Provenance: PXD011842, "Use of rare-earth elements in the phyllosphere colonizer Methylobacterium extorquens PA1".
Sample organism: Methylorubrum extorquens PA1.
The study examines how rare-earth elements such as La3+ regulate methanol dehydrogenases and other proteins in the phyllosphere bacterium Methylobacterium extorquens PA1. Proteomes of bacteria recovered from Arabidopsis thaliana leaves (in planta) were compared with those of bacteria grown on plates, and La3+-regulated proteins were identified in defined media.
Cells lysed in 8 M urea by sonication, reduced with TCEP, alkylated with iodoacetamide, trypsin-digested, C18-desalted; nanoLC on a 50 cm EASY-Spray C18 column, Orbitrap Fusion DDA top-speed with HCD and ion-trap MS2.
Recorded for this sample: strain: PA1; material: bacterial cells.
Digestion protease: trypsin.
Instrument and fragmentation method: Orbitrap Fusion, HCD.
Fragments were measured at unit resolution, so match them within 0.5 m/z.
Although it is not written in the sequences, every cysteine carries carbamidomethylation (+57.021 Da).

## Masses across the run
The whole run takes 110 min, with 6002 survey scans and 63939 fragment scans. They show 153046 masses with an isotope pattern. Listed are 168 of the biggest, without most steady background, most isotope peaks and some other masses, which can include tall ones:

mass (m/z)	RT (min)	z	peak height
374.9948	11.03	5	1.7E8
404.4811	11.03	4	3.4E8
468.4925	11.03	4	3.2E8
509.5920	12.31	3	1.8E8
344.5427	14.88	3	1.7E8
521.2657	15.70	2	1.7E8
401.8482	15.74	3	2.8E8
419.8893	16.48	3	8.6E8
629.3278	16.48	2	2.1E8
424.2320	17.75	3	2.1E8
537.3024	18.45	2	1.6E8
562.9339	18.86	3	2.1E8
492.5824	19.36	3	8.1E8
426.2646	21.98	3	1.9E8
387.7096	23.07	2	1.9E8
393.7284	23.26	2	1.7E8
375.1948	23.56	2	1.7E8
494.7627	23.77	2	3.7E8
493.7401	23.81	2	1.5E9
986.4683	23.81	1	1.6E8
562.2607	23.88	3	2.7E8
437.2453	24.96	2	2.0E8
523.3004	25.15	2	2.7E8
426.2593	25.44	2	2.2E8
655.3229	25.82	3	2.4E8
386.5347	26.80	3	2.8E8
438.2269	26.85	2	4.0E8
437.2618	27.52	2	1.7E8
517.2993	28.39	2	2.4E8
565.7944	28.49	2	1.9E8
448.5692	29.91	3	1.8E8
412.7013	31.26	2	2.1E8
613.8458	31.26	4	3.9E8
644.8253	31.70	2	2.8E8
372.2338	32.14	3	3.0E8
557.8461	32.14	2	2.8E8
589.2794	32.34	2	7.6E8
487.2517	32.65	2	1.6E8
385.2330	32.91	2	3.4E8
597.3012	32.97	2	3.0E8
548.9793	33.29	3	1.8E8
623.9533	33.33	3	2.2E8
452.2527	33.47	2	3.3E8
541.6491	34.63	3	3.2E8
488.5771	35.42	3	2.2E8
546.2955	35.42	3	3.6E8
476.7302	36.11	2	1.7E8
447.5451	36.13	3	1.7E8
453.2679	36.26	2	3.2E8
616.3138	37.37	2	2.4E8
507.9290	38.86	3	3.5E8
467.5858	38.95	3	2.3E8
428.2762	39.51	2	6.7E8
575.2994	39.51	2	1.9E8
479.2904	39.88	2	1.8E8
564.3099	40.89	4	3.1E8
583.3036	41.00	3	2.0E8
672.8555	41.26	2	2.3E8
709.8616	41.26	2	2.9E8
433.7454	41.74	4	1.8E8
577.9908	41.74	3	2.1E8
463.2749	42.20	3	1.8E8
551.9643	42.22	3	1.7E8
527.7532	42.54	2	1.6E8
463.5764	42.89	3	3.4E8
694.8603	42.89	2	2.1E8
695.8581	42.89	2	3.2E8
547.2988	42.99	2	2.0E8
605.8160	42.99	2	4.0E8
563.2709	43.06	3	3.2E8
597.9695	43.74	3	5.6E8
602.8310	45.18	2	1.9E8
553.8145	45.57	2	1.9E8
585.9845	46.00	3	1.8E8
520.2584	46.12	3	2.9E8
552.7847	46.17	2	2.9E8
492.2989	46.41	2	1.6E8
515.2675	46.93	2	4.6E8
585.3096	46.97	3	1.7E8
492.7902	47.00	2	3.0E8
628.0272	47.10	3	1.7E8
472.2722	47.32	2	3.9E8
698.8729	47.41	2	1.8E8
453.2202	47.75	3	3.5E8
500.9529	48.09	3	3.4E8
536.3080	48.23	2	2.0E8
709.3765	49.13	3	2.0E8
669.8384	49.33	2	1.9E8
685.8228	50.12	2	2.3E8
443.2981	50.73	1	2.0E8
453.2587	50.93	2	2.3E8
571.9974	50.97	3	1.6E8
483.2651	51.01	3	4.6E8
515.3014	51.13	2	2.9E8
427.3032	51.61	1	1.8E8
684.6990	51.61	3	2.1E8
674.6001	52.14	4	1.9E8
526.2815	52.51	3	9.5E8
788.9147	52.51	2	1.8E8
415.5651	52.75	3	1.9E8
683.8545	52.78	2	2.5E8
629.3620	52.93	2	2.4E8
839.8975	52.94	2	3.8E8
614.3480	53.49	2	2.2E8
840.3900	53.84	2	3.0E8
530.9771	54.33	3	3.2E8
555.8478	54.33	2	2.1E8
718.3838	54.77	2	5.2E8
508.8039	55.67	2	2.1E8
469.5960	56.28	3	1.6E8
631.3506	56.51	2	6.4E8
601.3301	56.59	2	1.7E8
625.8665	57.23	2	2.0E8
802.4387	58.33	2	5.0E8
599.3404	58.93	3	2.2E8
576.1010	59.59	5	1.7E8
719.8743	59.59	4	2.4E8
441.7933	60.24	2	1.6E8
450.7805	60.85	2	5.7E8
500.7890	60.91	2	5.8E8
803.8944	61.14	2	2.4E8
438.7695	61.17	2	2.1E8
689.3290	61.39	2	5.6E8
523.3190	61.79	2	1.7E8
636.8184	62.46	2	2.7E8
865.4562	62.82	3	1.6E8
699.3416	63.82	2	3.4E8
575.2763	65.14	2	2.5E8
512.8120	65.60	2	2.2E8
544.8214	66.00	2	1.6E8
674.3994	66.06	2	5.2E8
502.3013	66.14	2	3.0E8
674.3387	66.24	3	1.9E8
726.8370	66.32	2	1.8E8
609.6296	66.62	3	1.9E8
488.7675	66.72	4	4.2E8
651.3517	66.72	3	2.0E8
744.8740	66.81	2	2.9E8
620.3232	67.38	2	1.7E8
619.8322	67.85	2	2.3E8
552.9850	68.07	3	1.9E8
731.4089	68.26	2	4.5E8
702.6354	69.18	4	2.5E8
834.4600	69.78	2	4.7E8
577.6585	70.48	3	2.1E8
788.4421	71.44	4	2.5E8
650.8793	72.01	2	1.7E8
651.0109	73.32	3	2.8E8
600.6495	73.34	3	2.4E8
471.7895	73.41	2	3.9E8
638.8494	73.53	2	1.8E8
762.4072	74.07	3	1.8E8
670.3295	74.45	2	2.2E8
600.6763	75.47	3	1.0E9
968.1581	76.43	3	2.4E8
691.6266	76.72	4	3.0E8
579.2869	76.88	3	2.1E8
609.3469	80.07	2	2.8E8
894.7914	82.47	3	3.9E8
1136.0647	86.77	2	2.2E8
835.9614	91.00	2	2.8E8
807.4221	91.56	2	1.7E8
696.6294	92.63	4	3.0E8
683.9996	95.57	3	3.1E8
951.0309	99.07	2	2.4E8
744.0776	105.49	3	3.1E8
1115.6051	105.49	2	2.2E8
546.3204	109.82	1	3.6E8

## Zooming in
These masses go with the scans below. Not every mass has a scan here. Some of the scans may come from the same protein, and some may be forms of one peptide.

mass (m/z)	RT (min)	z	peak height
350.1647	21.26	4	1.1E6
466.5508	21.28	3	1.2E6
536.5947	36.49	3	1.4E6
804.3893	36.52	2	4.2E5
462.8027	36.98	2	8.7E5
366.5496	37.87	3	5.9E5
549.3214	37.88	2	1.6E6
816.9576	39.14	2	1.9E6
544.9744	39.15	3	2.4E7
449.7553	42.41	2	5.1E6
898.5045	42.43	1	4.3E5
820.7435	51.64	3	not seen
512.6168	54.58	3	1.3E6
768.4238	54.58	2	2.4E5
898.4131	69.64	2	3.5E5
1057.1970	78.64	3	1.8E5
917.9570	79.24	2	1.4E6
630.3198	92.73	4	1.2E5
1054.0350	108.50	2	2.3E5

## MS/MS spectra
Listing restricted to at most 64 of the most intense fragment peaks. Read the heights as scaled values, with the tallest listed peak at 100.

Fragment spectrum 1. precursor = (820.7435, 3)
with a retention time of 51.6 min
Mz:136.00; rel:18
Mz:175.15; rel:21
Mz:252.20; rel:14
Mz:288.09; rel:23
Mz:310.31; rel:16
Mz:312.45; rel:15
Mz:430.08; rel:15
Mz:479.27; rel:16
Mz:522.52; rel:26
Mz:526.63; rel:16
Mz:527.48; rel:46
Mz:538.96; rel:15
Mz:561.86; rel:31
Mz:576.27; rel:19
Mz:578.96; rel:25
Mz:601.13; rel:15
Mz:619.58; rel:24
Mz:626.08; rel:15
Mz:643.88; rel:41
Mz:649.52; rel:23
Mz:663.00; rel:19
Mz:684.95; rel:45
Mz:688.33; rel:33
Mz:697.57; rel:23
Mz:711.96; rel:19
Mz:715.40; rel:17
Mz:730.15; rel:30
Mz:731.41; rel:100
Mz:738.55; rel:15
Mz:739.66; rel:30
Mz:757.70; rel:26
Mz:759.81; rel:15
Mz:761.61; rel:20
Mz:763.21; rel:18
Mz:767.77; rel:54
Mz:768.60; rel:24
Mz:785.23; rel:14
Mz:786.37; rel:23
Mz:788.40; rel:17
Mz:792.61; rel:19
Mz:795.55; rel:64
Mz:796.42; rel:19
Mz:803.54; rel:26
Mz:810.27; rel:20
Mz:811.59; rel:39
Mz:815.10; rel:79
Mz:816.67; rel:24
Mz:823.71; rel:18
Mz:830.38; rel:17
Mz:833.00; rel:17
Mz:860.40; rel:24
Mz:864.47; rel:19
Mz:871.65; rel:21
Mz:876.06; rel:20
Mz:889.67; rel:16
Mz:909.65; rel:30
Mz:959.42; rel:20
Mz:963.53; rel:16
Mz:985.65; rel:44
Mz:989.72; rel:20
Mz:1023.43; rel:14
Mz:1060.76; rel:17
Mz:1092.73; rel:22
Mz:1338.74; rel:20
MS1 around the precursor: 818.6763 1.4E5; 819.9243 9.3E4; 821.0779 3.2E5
Likeliest peptide: LFTRPCDGIYDHNEVVVAQAR [99%]
Source protein: Formyl transferase (KEC54_06055, A0AAX3WKS8, Methylorubrum extorquens)
Fragment assignments: immonium Y at 136.00; y1+ at 175.15; y10++ at 561.86; y11++ at 619.58; b12++ at 738.55; y13++ at 757.70; y14++ or b13-H2O++ at 786.37; b13++ at 795.55; precursor-H2O+++ at 815.10; y8+ at 871.65; b15++ at 909.65; b16++ at 959.42; y9+ at 985.65; b11+ at 1338.74

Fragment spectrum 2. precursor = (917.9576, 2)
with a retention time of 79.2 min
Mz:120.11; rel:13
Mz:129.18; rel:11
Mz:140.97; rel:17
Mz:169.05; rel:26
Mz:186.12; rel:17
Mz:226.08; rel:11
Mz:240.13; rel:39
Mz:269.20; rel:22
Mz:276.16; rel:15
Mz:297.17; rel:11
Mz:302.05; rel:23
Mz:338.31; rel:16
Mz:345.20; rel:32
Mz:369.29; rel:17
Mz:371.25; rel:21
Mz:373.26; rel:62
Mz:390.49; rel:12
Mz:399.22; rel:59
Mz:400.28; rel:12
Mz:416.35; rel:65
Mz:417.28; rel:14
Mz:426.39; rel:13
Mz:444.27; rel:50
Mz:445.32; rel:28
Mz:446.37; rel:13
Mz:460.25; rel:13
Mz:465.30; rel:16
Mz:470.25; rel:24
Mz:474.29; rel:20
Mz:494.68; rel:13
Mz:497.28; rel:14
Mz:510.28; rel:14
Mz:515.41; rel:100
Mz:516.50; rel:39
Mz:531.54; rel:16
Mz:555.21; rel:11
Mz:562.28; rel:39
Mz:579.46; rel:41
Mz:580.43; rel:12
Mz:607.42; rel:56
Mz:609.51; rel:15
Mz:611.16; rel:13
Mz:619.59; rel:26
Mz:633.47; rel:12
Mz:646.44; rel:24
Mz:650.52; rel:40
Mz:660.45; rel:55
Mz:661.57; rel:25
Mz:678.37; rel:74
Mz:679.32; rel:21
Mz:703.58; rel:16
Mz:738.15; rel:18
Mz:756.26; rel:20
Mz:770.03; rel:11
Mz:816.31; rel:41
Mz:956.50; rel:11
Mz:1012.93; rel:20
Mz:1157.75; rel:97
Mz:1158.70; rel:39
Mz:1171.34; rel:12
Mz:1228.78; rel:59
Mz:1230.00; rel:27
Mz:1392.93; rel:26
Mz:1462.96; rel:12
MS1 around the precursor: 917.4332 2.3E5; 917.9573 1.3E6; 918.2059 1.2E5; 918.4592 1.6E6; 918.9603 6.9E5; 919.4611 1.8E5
Likeliest peptide: FGPAAYAPDVSLMPEAAK [90%]
Source protein: Beta-lactamase-like protein (Mchl_4556, B7KP80, Methylorubrum extorquens)
Fragment assignments: y1-H2O+ at 129.18; b4+ at 373.26; a5+ at 416.35; b5-H2O+ at 426.39; b5+ at 444.27; y5+ at 515.41; y5+ isotope at 516.50; y11++ at 579.46; b6+ at 607.42; y6+ at 646.44; b7-H2O+ at 660.45; b7-H2O+ isotope at 661.57; b7+ at 678.37; b7+ isotope at 679.32; y16++ at 816.31; y11+ at 1157.75; y11+ isotope at 1158.70; y12+ at 1228.78; y14+ at 1462.96

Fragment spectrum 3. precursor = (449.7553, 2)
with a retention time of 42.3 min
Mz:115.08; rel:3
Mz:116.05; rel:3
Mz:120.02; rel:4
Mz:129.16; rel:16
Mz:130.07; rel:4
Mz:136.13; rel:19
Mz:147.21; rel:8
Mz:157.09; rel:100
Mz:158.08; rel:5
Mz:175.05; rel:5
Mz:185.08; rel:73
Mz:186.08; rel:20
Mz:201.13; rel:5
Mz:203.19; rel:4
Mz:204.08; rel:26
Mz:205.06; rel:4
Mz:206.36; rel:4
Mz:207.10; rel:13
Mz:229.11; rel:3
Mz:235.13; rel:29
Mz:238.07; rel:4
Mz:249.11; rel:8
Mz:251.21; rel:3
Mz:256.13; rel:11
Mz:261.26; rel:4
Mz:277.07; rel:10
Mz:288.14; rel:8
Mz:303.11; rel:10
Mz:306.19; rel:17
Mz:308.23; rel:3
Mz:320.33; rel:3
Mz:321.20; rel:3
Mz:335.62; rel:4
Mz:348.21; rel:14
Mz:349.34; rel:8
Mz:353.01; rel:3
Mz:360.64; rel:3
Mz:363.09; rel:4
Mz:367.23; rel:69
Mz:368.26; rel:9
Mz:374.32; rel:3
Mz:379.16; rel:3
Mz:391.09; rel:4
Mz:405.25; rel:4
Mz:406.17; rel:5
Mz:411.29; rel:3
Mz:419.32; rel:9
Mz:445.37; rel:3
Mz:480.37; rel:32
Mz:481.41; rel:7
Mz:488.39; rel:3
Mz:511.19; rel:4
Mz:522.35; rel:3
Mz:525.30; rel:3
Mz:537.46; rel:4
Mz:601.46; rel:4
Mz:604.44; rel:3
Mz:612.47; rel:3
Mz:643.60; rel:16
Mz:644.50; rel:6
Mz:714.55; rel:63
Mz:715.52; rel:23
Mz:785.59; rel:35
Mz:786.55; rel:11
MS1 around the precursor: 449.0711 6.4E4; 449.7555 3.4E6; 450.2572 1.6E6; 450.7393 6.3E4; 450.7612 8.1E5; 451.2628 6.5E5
Likeliest peptide: LAAYLYGK [99%]
Source protein: Uncharacterized protein (KEC54_22440, A0AAX3WF11, Methylorubrum extorquens)
Fragment assignments: y1-H2O+ at 129.16; immonium Y at 136.13; y1+ at 147.21; a2+ at 157.09; b2+ at 185.08; y2+ at 204.08; b3+ at 256.13; y3+ at 367.23; y3+ isotope at 368.26; b4+ at 419.32; y4+ at 480.37; y4+ isotope at 481.41; y5+ at 643.60; y5+ isotope at 644.50; y6+ at 714.55; y6+ isotope at 715.52; y7+ at 785.59; y7+ isotope at 786.55

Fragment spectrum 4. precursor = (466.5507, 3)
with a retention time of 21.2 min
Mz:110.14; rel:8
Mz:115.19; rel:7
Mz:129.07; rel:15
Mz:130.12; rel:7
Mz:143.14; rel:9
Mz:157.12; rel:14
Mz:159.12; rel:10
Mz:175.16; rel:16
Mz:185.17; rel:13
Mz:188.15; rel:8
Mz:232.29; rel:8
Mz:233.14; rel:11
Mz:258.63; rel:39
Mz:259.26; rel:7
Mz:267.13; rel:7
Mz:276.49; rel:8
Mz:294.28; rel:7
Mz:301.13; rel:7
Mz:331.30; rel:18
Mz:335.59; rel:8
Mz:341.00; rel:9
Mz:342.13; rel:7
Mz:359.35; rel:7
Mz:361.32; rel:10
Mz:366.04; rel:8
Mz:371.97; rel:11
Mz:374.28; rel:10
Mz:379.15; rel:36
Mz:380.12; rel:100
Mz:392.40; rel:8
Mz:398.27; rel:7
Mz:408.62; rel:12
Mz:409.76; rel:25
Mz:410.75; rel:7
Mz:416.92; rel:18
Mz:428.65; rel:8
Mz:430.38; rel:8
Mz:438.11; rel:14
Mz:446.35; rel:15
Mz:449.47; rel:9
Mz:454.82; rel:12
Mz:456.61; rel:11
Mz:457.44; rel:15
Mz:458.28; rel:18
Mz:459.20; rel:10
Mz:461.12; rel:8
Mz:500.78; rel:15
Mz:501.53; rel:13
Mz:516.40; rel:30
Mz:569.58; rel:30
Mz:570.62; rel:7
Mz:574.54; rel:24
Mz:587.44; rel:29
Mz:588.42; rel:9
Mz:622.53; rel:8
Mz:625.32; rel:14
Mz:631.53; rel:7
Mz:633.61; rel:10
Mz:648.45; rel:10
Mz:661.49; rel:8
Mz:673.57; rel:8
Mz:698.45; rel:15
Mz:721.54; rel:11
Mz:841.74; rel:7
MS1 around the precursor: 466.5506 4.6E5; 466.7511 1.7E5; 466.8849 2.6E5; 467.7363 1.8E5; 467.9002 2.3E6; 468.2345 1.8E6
Likeliest peptide: MEHGNEIAHGFR [99%]
Source protein: Beta-lactamase-like protein (Mchl_4556, B7KP80, Methylorubrum extorquens)
Fragment assignments: immonium H at 110.14; y1+ at 175.16; a2+ at 233.14; y4++ at 258.63; y5++ at 294.28; y3-H2O+ at 361.32; y3+ at 379.15; y10+++ or b3-H2O+ at 380.12; b3+ at 398.27; y9++ at 500.78; y4+ at 516.40; y10++ at 569.58; y5+ at 587.44; y5+ isotope at 588.42; b6+ at 698.45

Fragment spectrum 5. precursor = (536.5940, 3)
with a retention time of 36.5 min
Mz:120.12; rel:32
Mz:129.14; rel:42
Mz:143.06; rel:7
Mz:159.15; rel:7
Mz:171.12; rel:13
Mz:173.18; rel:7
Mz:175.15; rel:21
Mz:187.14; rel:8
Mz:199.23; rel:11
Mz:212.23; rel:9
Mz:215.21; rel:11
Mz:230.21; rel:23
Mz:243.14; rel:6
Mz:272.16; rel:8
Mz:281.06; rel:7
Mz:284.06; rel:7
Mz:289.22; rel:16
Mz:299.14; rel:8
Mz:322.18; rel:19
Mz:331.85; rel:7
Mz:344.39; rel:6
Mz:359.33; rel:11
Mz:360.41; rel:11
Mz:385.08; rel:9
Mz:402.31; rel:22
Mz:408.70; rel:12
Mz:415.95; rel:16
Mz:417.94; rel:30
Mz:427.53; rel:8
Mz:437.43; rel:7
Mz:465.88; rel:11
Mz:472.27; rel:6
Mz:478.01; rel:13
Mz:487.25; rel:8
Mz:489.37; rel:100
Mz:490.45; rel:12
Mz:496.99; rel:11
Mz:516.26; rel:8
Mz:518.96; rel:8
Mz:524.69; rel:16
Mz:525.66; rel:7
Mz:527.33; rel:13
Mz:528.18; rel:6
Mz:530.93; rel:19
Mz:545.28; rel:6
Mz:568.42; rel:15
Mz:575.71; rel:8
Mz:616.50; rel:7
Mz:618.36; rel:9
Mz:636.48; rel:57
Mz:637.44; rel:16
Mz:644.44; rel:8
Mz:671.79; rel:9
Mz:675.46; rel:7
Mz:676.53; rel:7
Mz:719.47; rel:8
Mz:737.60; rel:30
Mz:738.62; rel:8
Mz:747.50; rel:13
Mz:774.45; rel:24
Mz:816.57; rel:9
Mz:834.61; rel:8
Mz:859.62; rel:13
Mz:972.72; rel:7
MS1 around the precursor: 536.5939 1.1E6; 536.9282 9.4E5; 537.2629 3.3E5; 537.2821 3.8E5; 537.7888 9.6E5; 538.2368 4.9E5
Likeliest peptide: TKEGDEGGPTFSLNR [99%]
Source protein: Exodeoxyribonuclease V (TK0001_5661, A0A2N9AY23, Methylorubrum extorquens)
Fragment assignments: immonium F at 120.12; y1+ at 175.15; b2-H2O+ at 212.23; b2+ at 230.21; y2-NH3+ at 272.16; y2+ at 289.22; b3+ or b7++ at 359.33; y3+ at 402.31; y7++ at 417.94; y8-H2O++ at 437.43; y4-NH3+ at 472.27; b10-H2O++ at 478.01; y4+ at 489.37; y4+ isotope at 490.45; y12-H2O++ at 616.50; y5-H2O+ at 618.36; y5+ at 636.48; y5+ isotope at 637.44; y6-H2O+ at 719.47; y6+ at 737.60; y6+ isotope at 738.62; b8+ at 774.45; y7+ at 834.61

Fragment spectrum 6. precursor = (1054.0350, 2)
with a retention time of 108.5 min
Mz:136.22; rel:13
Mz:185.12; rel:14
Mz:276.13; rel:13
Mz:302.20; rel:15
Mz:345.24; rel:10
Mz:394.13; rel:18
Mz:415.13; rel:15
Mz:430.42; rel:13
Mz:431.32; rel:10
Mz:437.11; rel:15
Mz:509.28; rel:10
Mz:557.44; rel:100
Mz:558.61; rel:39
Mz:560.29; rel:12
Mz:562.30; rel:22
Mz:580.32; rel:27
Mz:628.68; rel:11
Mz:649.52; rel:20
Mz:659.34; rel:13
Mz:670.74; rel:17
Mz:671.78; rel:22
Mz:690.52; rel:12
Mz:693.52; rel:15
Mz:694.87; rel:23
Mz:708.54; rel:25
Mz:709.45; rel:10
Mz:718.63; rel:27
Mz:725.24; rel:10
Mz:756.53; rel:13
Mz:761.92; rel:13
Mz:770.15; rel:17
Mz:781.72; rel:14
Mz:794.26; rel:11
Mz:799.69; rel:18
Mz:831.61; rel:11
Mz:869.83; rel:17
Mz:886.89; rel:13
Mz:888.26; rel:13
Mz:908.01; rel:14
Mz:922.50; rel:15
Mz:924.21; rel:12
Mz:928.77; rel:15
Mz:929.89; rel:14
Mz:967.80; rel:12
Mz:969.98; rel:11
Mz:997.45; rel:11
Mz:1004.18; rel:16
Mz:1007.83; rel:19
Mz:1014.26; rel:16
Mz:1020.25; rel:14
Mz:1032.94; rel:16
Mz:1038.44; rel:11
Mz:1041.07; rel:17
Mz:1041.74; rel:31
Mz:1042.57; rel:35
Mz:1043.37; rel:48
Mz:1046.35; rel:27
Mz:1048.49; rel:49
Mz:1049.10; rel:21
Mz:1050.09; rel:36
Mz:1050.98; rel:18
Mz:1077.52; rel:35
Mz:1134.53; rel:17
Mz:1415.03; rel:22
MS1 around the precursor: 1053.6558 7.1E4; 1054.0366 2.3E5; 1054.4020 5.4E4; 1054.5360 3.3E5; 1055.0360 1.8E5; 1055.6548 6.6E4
Likeliest peptide: ADDYDLPYILEEIPALTR [99%]
Source protein: Uncharacterized protein (KEC54_22440, A0AAX3WF11, Methylorubrum extorquens)
Fragment assignments: immonium Y at 136.22; b3+ at 302.20; y5+ at 557.44; y5+ isotope at 558.61; b5-H2O+ at 562.30; b5+ at 580.32; b6+ at 693.52; y7+ at 799.69; y8+ at 928.77; y9+ at 1041.74; b9-H2O+ at 1048.49; y12+ at 1415.03

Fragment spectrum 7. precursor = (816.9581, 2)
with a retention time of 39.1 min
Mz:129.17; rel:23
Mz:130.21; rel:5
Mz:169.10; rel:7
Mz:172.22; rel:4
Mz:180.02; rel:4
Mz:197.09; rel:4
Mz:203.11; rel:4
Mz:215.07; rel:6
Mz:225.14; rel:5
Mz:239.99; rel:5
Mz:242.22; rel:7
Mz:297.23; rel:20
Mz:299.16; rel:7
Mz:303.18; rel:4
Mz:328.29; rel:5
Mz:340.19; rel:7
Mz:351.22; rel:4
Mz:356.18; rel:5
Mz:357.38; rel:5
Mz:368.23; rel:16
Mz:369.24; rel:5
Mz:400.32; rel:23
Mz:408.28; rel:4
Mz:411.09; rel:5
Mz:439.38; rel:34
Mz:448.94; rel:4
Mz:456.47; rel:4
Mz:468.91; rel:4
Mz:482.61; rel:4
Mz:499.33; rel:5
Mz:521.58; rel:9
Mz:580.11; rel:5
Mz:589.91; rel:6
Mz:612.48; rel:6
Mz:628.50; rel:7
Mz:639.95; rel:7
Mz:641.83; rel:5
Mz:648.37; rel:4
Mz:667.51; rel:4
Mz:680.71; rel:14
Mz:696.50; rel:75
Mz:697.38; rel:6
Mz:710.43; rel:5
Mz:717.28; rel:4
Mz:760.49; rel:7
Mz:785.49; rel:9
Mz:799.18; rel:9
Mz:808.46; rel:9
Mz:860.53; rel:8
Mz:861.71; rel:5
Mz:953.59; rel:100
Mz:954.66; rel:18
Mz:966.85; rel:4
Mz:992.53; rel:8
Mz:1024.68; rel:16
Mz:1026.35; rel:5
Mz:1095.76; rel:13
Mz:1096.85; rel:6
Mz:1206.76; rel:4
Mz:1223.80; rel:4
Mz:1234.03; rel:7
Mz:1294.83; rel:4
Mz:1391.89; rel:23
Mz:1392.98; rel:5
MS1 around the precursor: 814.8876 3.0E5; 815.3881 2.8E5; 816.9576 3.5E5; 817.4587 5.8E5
Likeliest peptide: LKPAQAAPEVEVPAGR [99%]
Source protein: Uncharacterized protein (KEC54_22440, A0AAX3WF11, Methylorubrum extorquens)
Fragment assignments: b2+ at 242.22; y3+ at 303.18; y4+ at 400.32; y5+ at 499.33; b5-NH3+ at 521.58; y12++ at 612.48; y6+ at 628.50; b7+ at 680.71; y14++ at 696.50; y7-NH3+ at 710.43; y9+ at 953.59; y9+ isotope at 954.66; y10+ at 1024.68; y11+ at 1095.76; y11+ isotope at 1096.85; y12-NH3+ at 1206.76; y12+ at 1223.80; y13+ at 1294.83; y14+ at 1391.89; y14+ isotope at 1392.98

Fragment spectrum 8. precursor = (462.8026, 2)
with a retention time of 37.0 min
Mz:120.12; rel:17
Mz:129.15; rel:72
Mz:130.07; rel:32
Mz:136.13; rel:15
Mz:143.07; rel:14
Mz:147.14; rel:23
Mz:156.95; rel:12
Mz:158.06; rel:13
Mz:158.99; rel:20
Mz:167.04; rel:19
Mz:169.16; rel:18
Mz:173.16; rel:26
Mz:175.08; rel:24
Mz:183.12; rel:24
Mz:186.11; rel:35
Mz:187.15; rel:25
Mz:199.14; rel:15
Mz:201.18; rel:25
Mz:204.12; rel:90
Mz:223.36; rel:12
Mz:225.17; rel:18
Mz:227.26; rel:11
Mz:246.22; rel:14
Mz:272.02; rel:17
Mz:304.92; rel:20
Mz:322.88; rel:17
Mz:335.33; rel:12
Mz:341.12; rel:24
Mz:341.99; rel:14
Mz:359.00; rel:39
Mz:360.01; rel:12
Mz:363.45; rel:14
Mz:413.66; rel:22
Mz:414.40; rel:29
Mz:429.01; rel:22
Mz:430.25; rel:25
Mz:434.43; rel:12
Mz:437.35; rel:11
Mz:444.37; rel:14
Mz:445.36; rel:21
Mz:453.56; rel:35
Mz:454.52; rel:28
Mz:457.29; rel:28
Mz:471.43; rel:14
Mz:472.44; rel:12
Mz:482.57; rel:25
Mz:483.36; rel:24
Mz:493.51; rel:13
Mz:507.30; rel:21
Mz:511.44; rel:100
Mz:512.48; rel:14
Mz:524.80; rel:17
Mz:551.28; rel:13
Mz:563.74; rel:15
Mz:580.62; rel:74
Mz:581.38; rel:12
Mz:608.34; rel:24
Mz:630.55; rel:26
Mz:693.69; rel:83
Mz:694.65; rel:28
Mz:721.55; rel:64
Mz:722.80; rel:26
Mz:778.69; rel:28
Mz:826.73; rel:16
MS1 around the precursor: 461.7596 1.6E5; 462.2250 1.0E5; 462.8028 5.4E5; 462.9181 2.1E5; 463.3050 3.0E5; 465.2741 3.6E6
Likeliest peptide: RLALGPIGK [85%]
Source protein: Formyl transferase (KEC54_06055, A0AAX3WKS8, Methylorubrum extorquens)
Fragment assignments: a1+ or y1-H2O+ at 129.15; y1+ at 147.14; y2-H2O+ at 186.11; y2+ at 204.12; b3+ at 341.12; y4+ at 414.40; b4-NH3+ at 437.35; precursor-H2O++ at 453.56; y5+ at 471.43; b5-H2O+ at 493.51; b5+ at 511.44; b5+ isotope at 512.48; b6+ at 608.34; b7+ at 721.55; b8+ at 778.69

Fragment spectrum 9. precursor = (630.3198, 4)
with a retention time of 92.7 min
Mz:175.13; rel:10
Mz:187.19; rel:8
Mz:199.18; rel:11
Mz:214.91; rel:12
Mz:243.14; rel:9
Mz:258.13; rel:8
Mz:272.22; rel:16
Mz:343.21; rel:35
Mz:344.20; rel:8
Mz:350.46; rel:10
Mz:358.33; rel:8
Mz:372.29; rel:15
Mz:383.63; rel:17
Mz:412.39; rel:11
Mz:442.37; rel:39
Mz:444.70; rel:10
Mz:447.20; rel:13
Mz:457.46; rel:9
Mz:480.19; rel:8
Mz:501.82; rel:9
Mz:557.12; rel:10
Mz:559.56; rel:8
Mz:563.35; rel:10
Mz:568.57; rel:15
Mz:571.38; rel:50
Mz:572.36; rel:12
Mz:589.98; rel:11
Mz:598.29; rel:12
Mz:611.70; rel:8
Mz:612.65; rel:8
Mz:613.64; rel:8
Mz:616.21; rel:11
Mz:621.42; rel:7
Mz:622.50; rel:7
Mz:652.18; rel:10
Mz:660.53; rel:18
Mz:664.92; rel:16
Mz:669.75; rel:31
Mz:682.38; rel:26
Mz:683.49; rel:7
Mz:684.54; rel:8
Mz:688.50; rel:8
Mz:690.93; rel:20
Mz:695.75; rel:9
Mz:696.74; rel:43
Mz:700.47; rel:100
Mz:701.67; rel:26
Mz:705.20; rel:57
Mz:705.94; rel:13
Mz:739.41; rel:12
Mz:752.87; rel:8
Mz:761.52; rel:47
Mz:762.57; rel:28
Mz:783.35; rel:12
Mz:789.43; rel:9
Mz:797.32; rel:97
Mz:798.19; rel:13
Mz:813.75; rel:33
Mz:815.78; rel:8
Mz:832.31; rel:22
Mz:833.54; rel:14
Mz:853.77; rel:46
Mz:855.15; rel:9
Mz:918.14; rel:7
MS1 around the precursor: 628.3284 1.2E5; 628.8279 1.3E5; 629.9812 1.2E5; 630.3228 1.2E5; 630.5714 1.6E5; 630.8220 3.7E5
Likeliest peptide: ETPHPSHYSVSDALALIEEVAPR [99%]
Source protein: Beta-lactamase-like protein (Mchl_4556, B7KP80, Methylorubrum extorquens)
Fragment assignments: y1+ at 175.13; y2+ at 272.22; y3+ at 343.21; y4+ at 442.37; b10++ at 568.57; y5+ at 571.38; y5+ isotope at 572.36; b11++ at 611.70; a6+ at 621.42; b12-H2O++ at 660.53; b12++ at 669.75; y6-H2O+ at 682.38; y6-H2O+ isotope at 683.49; y6+ at 700.47; b13++ at 705.20; b14++ at 761.52; y22+++ or b15++ at 797.32; b16++ at 853.77

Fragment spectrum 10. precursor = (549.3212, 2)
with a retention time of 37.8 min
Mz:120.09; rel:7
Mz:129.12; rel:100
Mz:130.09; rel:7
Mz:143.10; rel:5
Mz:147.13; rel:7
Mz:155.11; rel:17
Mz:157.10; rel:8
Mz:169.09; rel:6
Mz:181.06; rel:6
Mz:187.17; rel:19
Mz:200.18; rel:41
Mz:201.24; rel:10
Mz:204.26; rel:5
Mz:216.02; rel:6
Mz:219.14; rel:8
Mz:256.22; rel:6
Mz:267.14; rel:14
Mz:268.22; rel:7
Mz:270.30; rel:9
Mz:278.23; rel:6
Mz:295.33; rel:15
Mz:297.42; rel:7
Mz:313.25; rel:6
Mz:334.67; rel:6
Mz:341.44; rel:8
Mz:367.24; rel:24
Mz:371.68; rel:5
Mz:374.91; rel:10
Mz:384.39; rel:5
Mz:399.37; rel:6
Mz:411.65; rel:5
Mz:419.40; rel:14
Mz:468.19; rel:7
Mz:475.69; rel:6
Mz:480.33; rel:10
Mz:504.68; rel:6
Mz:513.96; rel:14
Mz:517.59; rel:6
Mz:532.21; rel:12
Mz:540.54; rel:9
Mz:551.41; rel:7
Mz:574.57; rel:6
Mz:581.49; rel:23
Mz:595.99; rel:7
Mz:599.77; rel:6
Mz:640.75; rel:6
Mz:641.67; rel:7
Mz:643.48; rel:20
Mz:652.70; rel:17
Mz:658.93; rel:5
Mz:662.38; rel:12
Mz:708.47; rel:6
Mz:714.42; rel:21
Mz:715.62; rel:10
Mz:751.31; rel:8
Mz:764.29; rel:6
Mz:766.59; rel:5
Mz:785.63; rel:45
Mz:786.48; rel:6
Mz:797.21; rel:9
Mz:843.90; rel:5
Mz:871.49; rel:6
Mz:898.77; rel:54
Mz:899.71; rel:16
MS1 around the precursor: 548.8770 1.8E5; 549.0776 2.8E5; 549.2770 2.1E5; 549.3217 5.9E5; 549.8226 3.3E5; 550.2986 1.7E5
Relative to scan 3, the neutral mass is about 199.13 Da heavier. Shared peaks include that scan's y1+, y2+, y4+, y5+, y6+ and y7+. Shifted by that mass: that scan's b2+ to 384.39 (b4+ here).
Likeliest peptide: AKLAAYLYGK [99%]
Source protein: Uncharacterized protein (KEC54_22440, A0AAX3WF11, Methylorubrum extorquens)
Fragment assignments: y1-H2O+ at 129.12; y1+ at 147.13; y2-NH3+ at 187.17; b2+ at 200.18; y2+ at 204.26; b3-H2O+ at 295.33; b3+ at 313.25; y3+ or b4-NH3+ at 367.24; b4+ at 384.39; y4+ at 480.33; y9++ at 513.96; precursor-H2O++ at 540.54; y5+ at 643.48; y6+ at 714.42; y7+ at 785.63; y7+ isotope at 786.48; y8+ at 898.77; y8+ isotope at 899.71

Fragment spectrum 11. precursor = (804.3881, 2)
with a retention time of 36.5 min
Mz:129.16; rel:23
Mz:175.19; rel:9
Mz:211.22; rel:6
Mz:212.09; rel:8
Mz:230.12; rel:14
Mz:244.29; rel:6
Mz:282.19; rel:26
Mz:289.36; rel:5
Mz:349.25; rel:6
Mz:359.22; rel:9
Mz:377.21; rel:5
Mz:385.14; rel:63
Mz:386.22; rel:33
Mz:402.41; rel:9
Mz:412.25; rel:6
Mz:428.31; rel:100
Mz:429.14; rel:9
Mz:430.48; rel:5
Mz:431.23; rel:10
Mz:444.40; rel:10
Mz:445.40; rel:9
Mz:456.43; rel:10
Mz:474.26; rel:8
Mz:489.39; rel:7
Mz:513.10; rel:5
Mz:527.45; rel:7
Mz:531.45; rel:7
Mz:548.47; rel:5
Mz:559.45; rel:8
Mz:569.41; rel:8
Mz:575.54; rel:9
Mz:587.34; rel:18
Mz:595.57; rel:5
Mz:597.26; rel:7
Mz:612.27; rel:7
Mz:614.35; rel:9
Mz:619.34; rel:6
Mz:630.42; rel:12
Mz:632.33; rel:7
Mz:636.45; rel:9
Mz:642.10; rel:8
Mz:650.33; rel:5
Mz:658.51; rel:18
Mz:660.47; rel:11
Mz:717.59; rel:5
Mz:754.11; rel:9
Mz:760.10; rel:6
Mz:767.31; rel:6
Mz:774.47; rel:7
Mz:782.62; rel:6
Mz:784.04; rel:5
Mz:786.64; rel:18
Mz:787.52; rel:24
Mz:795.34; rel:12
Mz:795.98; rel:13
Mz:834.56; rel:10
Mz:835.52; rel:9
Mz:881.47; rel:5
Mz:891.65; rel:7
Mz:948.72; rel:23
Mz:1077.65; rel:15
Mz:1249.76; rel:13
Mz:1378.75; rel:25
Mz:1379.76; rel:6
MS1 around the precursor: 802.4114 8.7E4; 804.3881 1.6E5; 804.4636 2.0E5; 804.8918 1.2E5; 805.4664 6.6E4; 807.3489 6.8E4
Same neutral mass as scan 5, at another charge and at about the same time. The peaks in common include scan 5's b2+, b8+, y1+, y2+, y3+, y4+, y5+ and y7+.
Likeliest peptide: TKEGDEGGPTFSLNR [99%]
Source protein: Exodeoxyribonuclease V (TK0001_5661, A0A2N9AY23, Methylorubrum extorquens)
Fragment assignments: y1+ at 175.19; b2+ at 230.12; y2+ at 289.36; b3+ at 359.22; y3+ at 402.41; y4+ at 489.39; b5+ at 531.45; y5-NH3+ at 619.34; a6+ at 632.33; y5+ at 636.45; b6+ at 660.47; y14++ at 754.11; b8+ at 774.47; precursor-H2O++ at 795.34; y7+ at 834.56; y8+ at 891.65; y9+ at 948.72; y10+ at 1077.65; y12+ at 1249.76; y13+ at 1378.75; y13+ isotope at 1379.76

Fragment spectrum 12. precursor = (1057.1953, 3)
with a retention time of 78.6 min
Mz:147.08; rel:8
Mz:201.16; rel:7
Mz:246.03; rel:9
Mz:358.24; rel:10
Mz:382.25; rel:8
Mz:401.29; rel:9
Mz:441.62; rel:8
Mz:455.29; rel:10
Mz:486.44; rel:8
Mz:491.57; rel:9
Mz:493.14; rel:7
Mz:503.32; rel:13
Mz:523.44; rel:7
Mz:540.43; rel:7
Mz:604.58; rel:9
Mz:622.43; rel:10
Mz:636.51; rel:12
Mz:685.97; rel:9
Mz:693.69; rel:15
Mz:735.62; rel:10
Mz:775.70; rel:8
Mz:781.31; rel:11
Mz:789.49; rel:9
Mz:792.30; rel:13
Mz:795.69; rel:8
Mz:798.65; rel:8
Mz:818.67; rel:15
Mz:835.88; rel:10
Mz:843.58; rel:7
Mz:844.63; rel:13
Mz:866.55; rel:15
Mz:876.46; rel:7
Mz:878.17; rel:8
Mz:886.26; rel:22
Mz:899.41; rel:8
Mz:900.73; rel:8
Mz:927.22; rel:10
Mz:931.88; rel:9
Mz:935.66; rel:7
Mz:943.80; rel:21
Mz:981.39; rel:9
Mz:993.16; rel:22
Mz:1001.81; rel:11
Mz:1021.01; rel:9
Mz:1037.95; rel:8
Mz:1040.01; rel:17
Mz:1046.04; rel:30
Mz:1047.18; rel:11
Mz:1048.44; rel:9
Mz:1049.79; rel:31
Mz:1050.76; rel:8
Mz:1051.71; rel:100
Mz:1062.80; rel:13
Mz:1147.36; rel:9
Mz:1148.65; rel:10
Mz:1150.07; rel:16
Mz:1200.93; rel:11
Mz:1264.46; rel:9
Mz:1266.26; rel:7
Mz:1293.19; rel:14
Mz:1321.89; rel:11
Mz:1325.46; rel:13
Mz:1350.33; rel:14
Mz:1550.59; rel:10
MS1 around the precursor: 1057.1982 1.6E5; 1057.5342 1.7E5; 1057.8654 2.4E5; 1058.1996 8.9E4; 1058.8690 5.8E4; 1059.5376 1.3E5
Likeliest peptide: QGDGNGGGGATTVLVDTSPDLREQLIDAGVTR [90%]
Source protein: Beta-lactamase-like protein (Mchl_4556, B7KP80, Methylorubrum extorquens)
Fragment assignments: b4+ or y3-NH3+ at 358.24; b5-NH3+ at 455.29; y5+ at 503.32; y12++ at 685.97; y8+ at 844.63; y16++ at 886.26; b20++ at 900.73; y17++ at 943.80; y18++ at 993.16; y19++ at 1049.79; y21++ at 1150.07; y24++ at 1264.46

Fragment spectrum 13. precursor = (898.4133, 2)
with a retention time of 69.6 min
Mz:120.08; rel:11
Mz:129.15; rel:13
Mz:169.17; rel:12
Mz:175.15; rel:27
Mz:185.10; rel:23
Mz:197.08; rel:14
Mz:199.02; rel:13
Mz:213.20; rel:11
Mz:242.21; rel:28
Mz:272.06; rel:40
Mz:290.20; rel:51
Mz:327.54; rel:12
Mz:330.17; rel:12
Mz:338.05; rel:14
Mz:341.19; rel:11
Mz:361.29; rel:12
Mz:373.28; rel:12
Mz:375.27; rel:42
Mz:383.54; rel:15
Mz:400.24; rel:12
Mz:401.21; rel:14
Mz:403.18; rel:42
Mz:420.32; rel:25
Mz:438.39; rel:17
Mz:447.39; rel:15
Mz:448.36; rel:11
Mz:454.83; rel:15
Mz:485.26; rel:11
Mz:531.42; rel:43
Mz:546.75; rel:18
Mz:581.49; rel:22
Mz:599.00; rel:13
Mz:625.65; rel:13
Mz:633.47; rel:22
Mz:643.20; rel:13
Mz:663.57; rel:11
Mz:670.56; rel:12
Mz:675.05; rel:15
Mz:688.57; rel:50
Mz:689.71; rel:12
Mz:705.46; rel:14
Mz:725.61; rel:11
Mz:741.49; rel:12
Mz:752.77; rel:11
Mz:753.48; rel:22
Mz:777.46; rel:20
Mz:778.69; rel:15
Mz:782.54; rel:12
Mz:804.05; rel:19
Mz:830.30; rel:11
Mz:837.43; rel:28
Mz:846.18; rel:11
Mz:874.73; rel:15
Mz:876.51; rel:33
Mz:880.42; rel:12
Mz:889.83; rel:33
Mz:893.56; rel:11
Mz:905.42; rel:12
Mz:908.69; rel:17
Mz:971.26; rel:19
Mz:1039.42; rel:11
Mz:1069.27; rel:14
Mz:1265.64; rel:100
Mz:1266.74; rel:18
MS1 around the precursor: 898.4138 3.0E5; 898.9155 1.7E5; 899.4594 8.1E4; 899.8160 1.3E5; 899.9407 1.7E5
Likeliest peptide: MSALQPEMAPYEAAMR [99%]
Source protein: Uncharacterized protein (KEC54_16385, A0AAX3W9Q2, Methylorubrum extorquens)
Fragment assignments: y1+ at 175.15; b3-H2O+ at 272.06; b3+ at 290.20; a4+ at 375.27; b4+ at 403.18; y8++ at 454.83; b5+ at 531.42; y11++ at 633.47; y12-H2O++ at 688.57; y7+ at 837.43; precursor-H2O++ at 889.83; y11+ at 1265.64; y11+ isotope at 1266.74

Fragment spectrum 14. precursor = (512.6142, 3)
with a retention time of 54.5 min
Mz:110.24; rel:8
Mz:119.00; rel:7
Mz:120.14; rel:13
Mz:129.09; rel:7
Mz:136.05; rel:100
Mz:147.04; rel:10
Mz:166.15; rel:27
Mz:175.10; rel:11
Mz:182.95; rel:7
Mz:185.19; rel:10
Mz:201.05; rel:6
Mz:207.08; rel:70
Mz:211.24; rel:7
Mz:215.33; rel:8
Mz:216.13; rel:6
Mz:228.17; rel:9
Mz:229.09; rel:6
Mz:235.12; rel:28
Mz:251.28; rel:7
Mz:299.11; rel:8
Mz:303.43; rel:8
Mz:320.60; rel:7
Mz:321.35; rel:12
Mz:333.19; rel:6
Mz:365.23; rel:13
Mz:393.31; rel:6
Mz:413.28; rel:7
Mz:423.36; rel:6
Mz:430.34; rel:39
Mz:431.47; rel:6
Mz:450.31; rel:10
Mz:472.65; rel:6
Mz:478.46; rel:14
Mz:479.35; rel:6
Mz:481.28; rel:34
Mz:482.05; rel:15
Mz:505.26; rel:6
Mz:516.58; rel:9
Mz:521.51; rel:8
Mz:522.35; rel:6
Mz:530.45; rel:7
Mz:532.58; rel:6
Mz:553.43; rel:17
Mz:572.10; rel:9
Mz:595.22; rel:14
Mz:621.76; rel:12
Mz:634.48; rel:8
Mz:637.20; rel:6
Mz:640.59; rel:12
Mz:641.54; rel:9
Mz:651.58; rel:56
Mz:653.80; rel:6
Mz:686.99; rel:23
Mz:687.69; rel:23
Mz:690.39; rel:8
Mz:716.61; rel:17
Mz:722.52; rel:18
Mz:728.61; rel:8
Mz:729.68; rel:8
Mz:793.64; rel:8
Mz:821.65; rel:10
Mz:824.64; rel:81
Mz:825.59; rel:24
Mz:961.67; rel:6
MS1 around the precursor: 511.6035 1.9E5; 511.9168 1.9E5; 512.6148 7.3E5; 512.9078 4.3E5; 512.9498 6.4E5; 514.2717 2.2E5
Likeliest peptide: YALNLHPSPLPTGR [99%]
Source protein: Formyl transferase (KEC54_06055, A0AAX3WKS8, Methylorubrum extorquens)
Fragment assignments: immonium H at 110.24; immonium Y at 136.05; y1+ at 175.10; a2+ at 207.08; b2+ at 235.12; y3+ at 333.19; y4+ at 430.34; y4+ isotope at 431.47; y9++ at 481.28; y11++ at 595.22; y6+ at 640.59; y12++ at 651.58; y13++ at 686.99; y8+ at 824.64; y8+ isotope at 825.59; y9+ at 961.67

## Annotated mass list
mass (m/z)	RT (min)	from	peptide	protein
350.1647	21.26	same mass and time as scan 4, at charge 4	MEHGNEIAHGFR	Beta-lactamase-like protein (B7KP80)
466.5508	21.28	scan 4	MEHGNEIAHGFR	Beta-lactamase-like protein (B7KP80)
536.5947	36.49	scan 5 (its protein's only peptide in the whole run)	TKEGDEGGPTFSLNR	Exodeoxyribonuclease V (A0A2N9AY23) (rests on one peptide)
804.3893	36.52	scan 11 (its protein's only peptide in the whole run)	TKEGDEGGPTFSLNR	Exodeoxyribonuclease V (A0A2N9AY23) (rests on one peptide)
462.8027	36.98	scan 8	RLALGPIGK	Formyl transferase (A0AAX3WKS8)
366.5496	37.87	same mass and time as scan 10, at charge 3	AKLAAYLYGK	Uncharacterized protein (A0AAX3WF11)
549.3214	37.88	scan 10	AKLAAYLYGK	Uncharacterized protein (A0AAX3WF11)
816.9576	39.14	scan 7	LKPAQAAPEVEVPAGR	Uncharacterized protein (A0AAX3WF11)
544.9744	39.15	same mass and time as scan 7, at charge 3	LKPAQAAPEVEVPAGR	Uncharacterized protein (A0AAX3WF11)
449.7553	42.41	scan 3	LAAYLYGK	Uncharacterized protein (A0AAX3WF11)
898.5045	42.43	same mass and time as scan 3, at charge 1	LAAYLYGK	Uncharacterized protein (A0AAX3WF11)
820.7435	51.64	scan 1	LFTRPCDGIYDHNEVVVAQAR	Formyl transferase (A0AAX3WKS8)
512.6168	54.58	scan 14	YALNLHPSPLPTGR	Formyl transferase (A0AAX3WKS8)
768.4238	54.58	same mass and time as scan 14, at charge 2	YALNLHPSPLPTGR	Formyl transferase (A0AAX3WKS8)
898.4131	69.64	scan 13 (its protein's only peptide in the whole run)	MSALQPEMAPYEAAMR	Uncharacterized protein (A0AAX3W9Q2) (rests on one peptide)
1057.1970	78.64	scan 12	QGDGNGGGGATTVLVDTSPDLREQLIDAGVTR	Beta-lactamase-like protein (B7KP80)
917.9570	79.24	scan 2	FGPAAYAPDVSLMPEAAK	Beta-lactamase-like protein (B7KP80)
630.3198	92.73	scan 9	ETPHPSHYSVSDALALIEEVAPR	Beta-lactamase-like protein (B7KP80)
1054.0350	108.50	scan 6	ADDYDLPYILEEIPALTR	Uncharacterized protein (A0AAX3WF11)

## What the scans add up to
- Scans 1, 8 and 14: 3 peptides of Formyl transferase (KEC54_06055, A0AAX3WKS8, Methylorubrum extorquens). These scans cover residues 28-48, 95-108 and 168-176 of its 288 residues.
- Scans 2, 4, 9 and 12: 4 peptides of Beta-lactamase-like protein (Mchl_4556, B7KP80, Methylorubrum extorquens). These scans cover residues 47-78, 168-197 and 213-235 of its 272 residues.
- Scans 3, 6, 7 and 10: 4 peptides of Uncharacterized protein (KEC54_22440, A0AAX3WF11, Methylorubrum extorquens). These scans cover residues 29-56 and 92-107 of its 134 residues.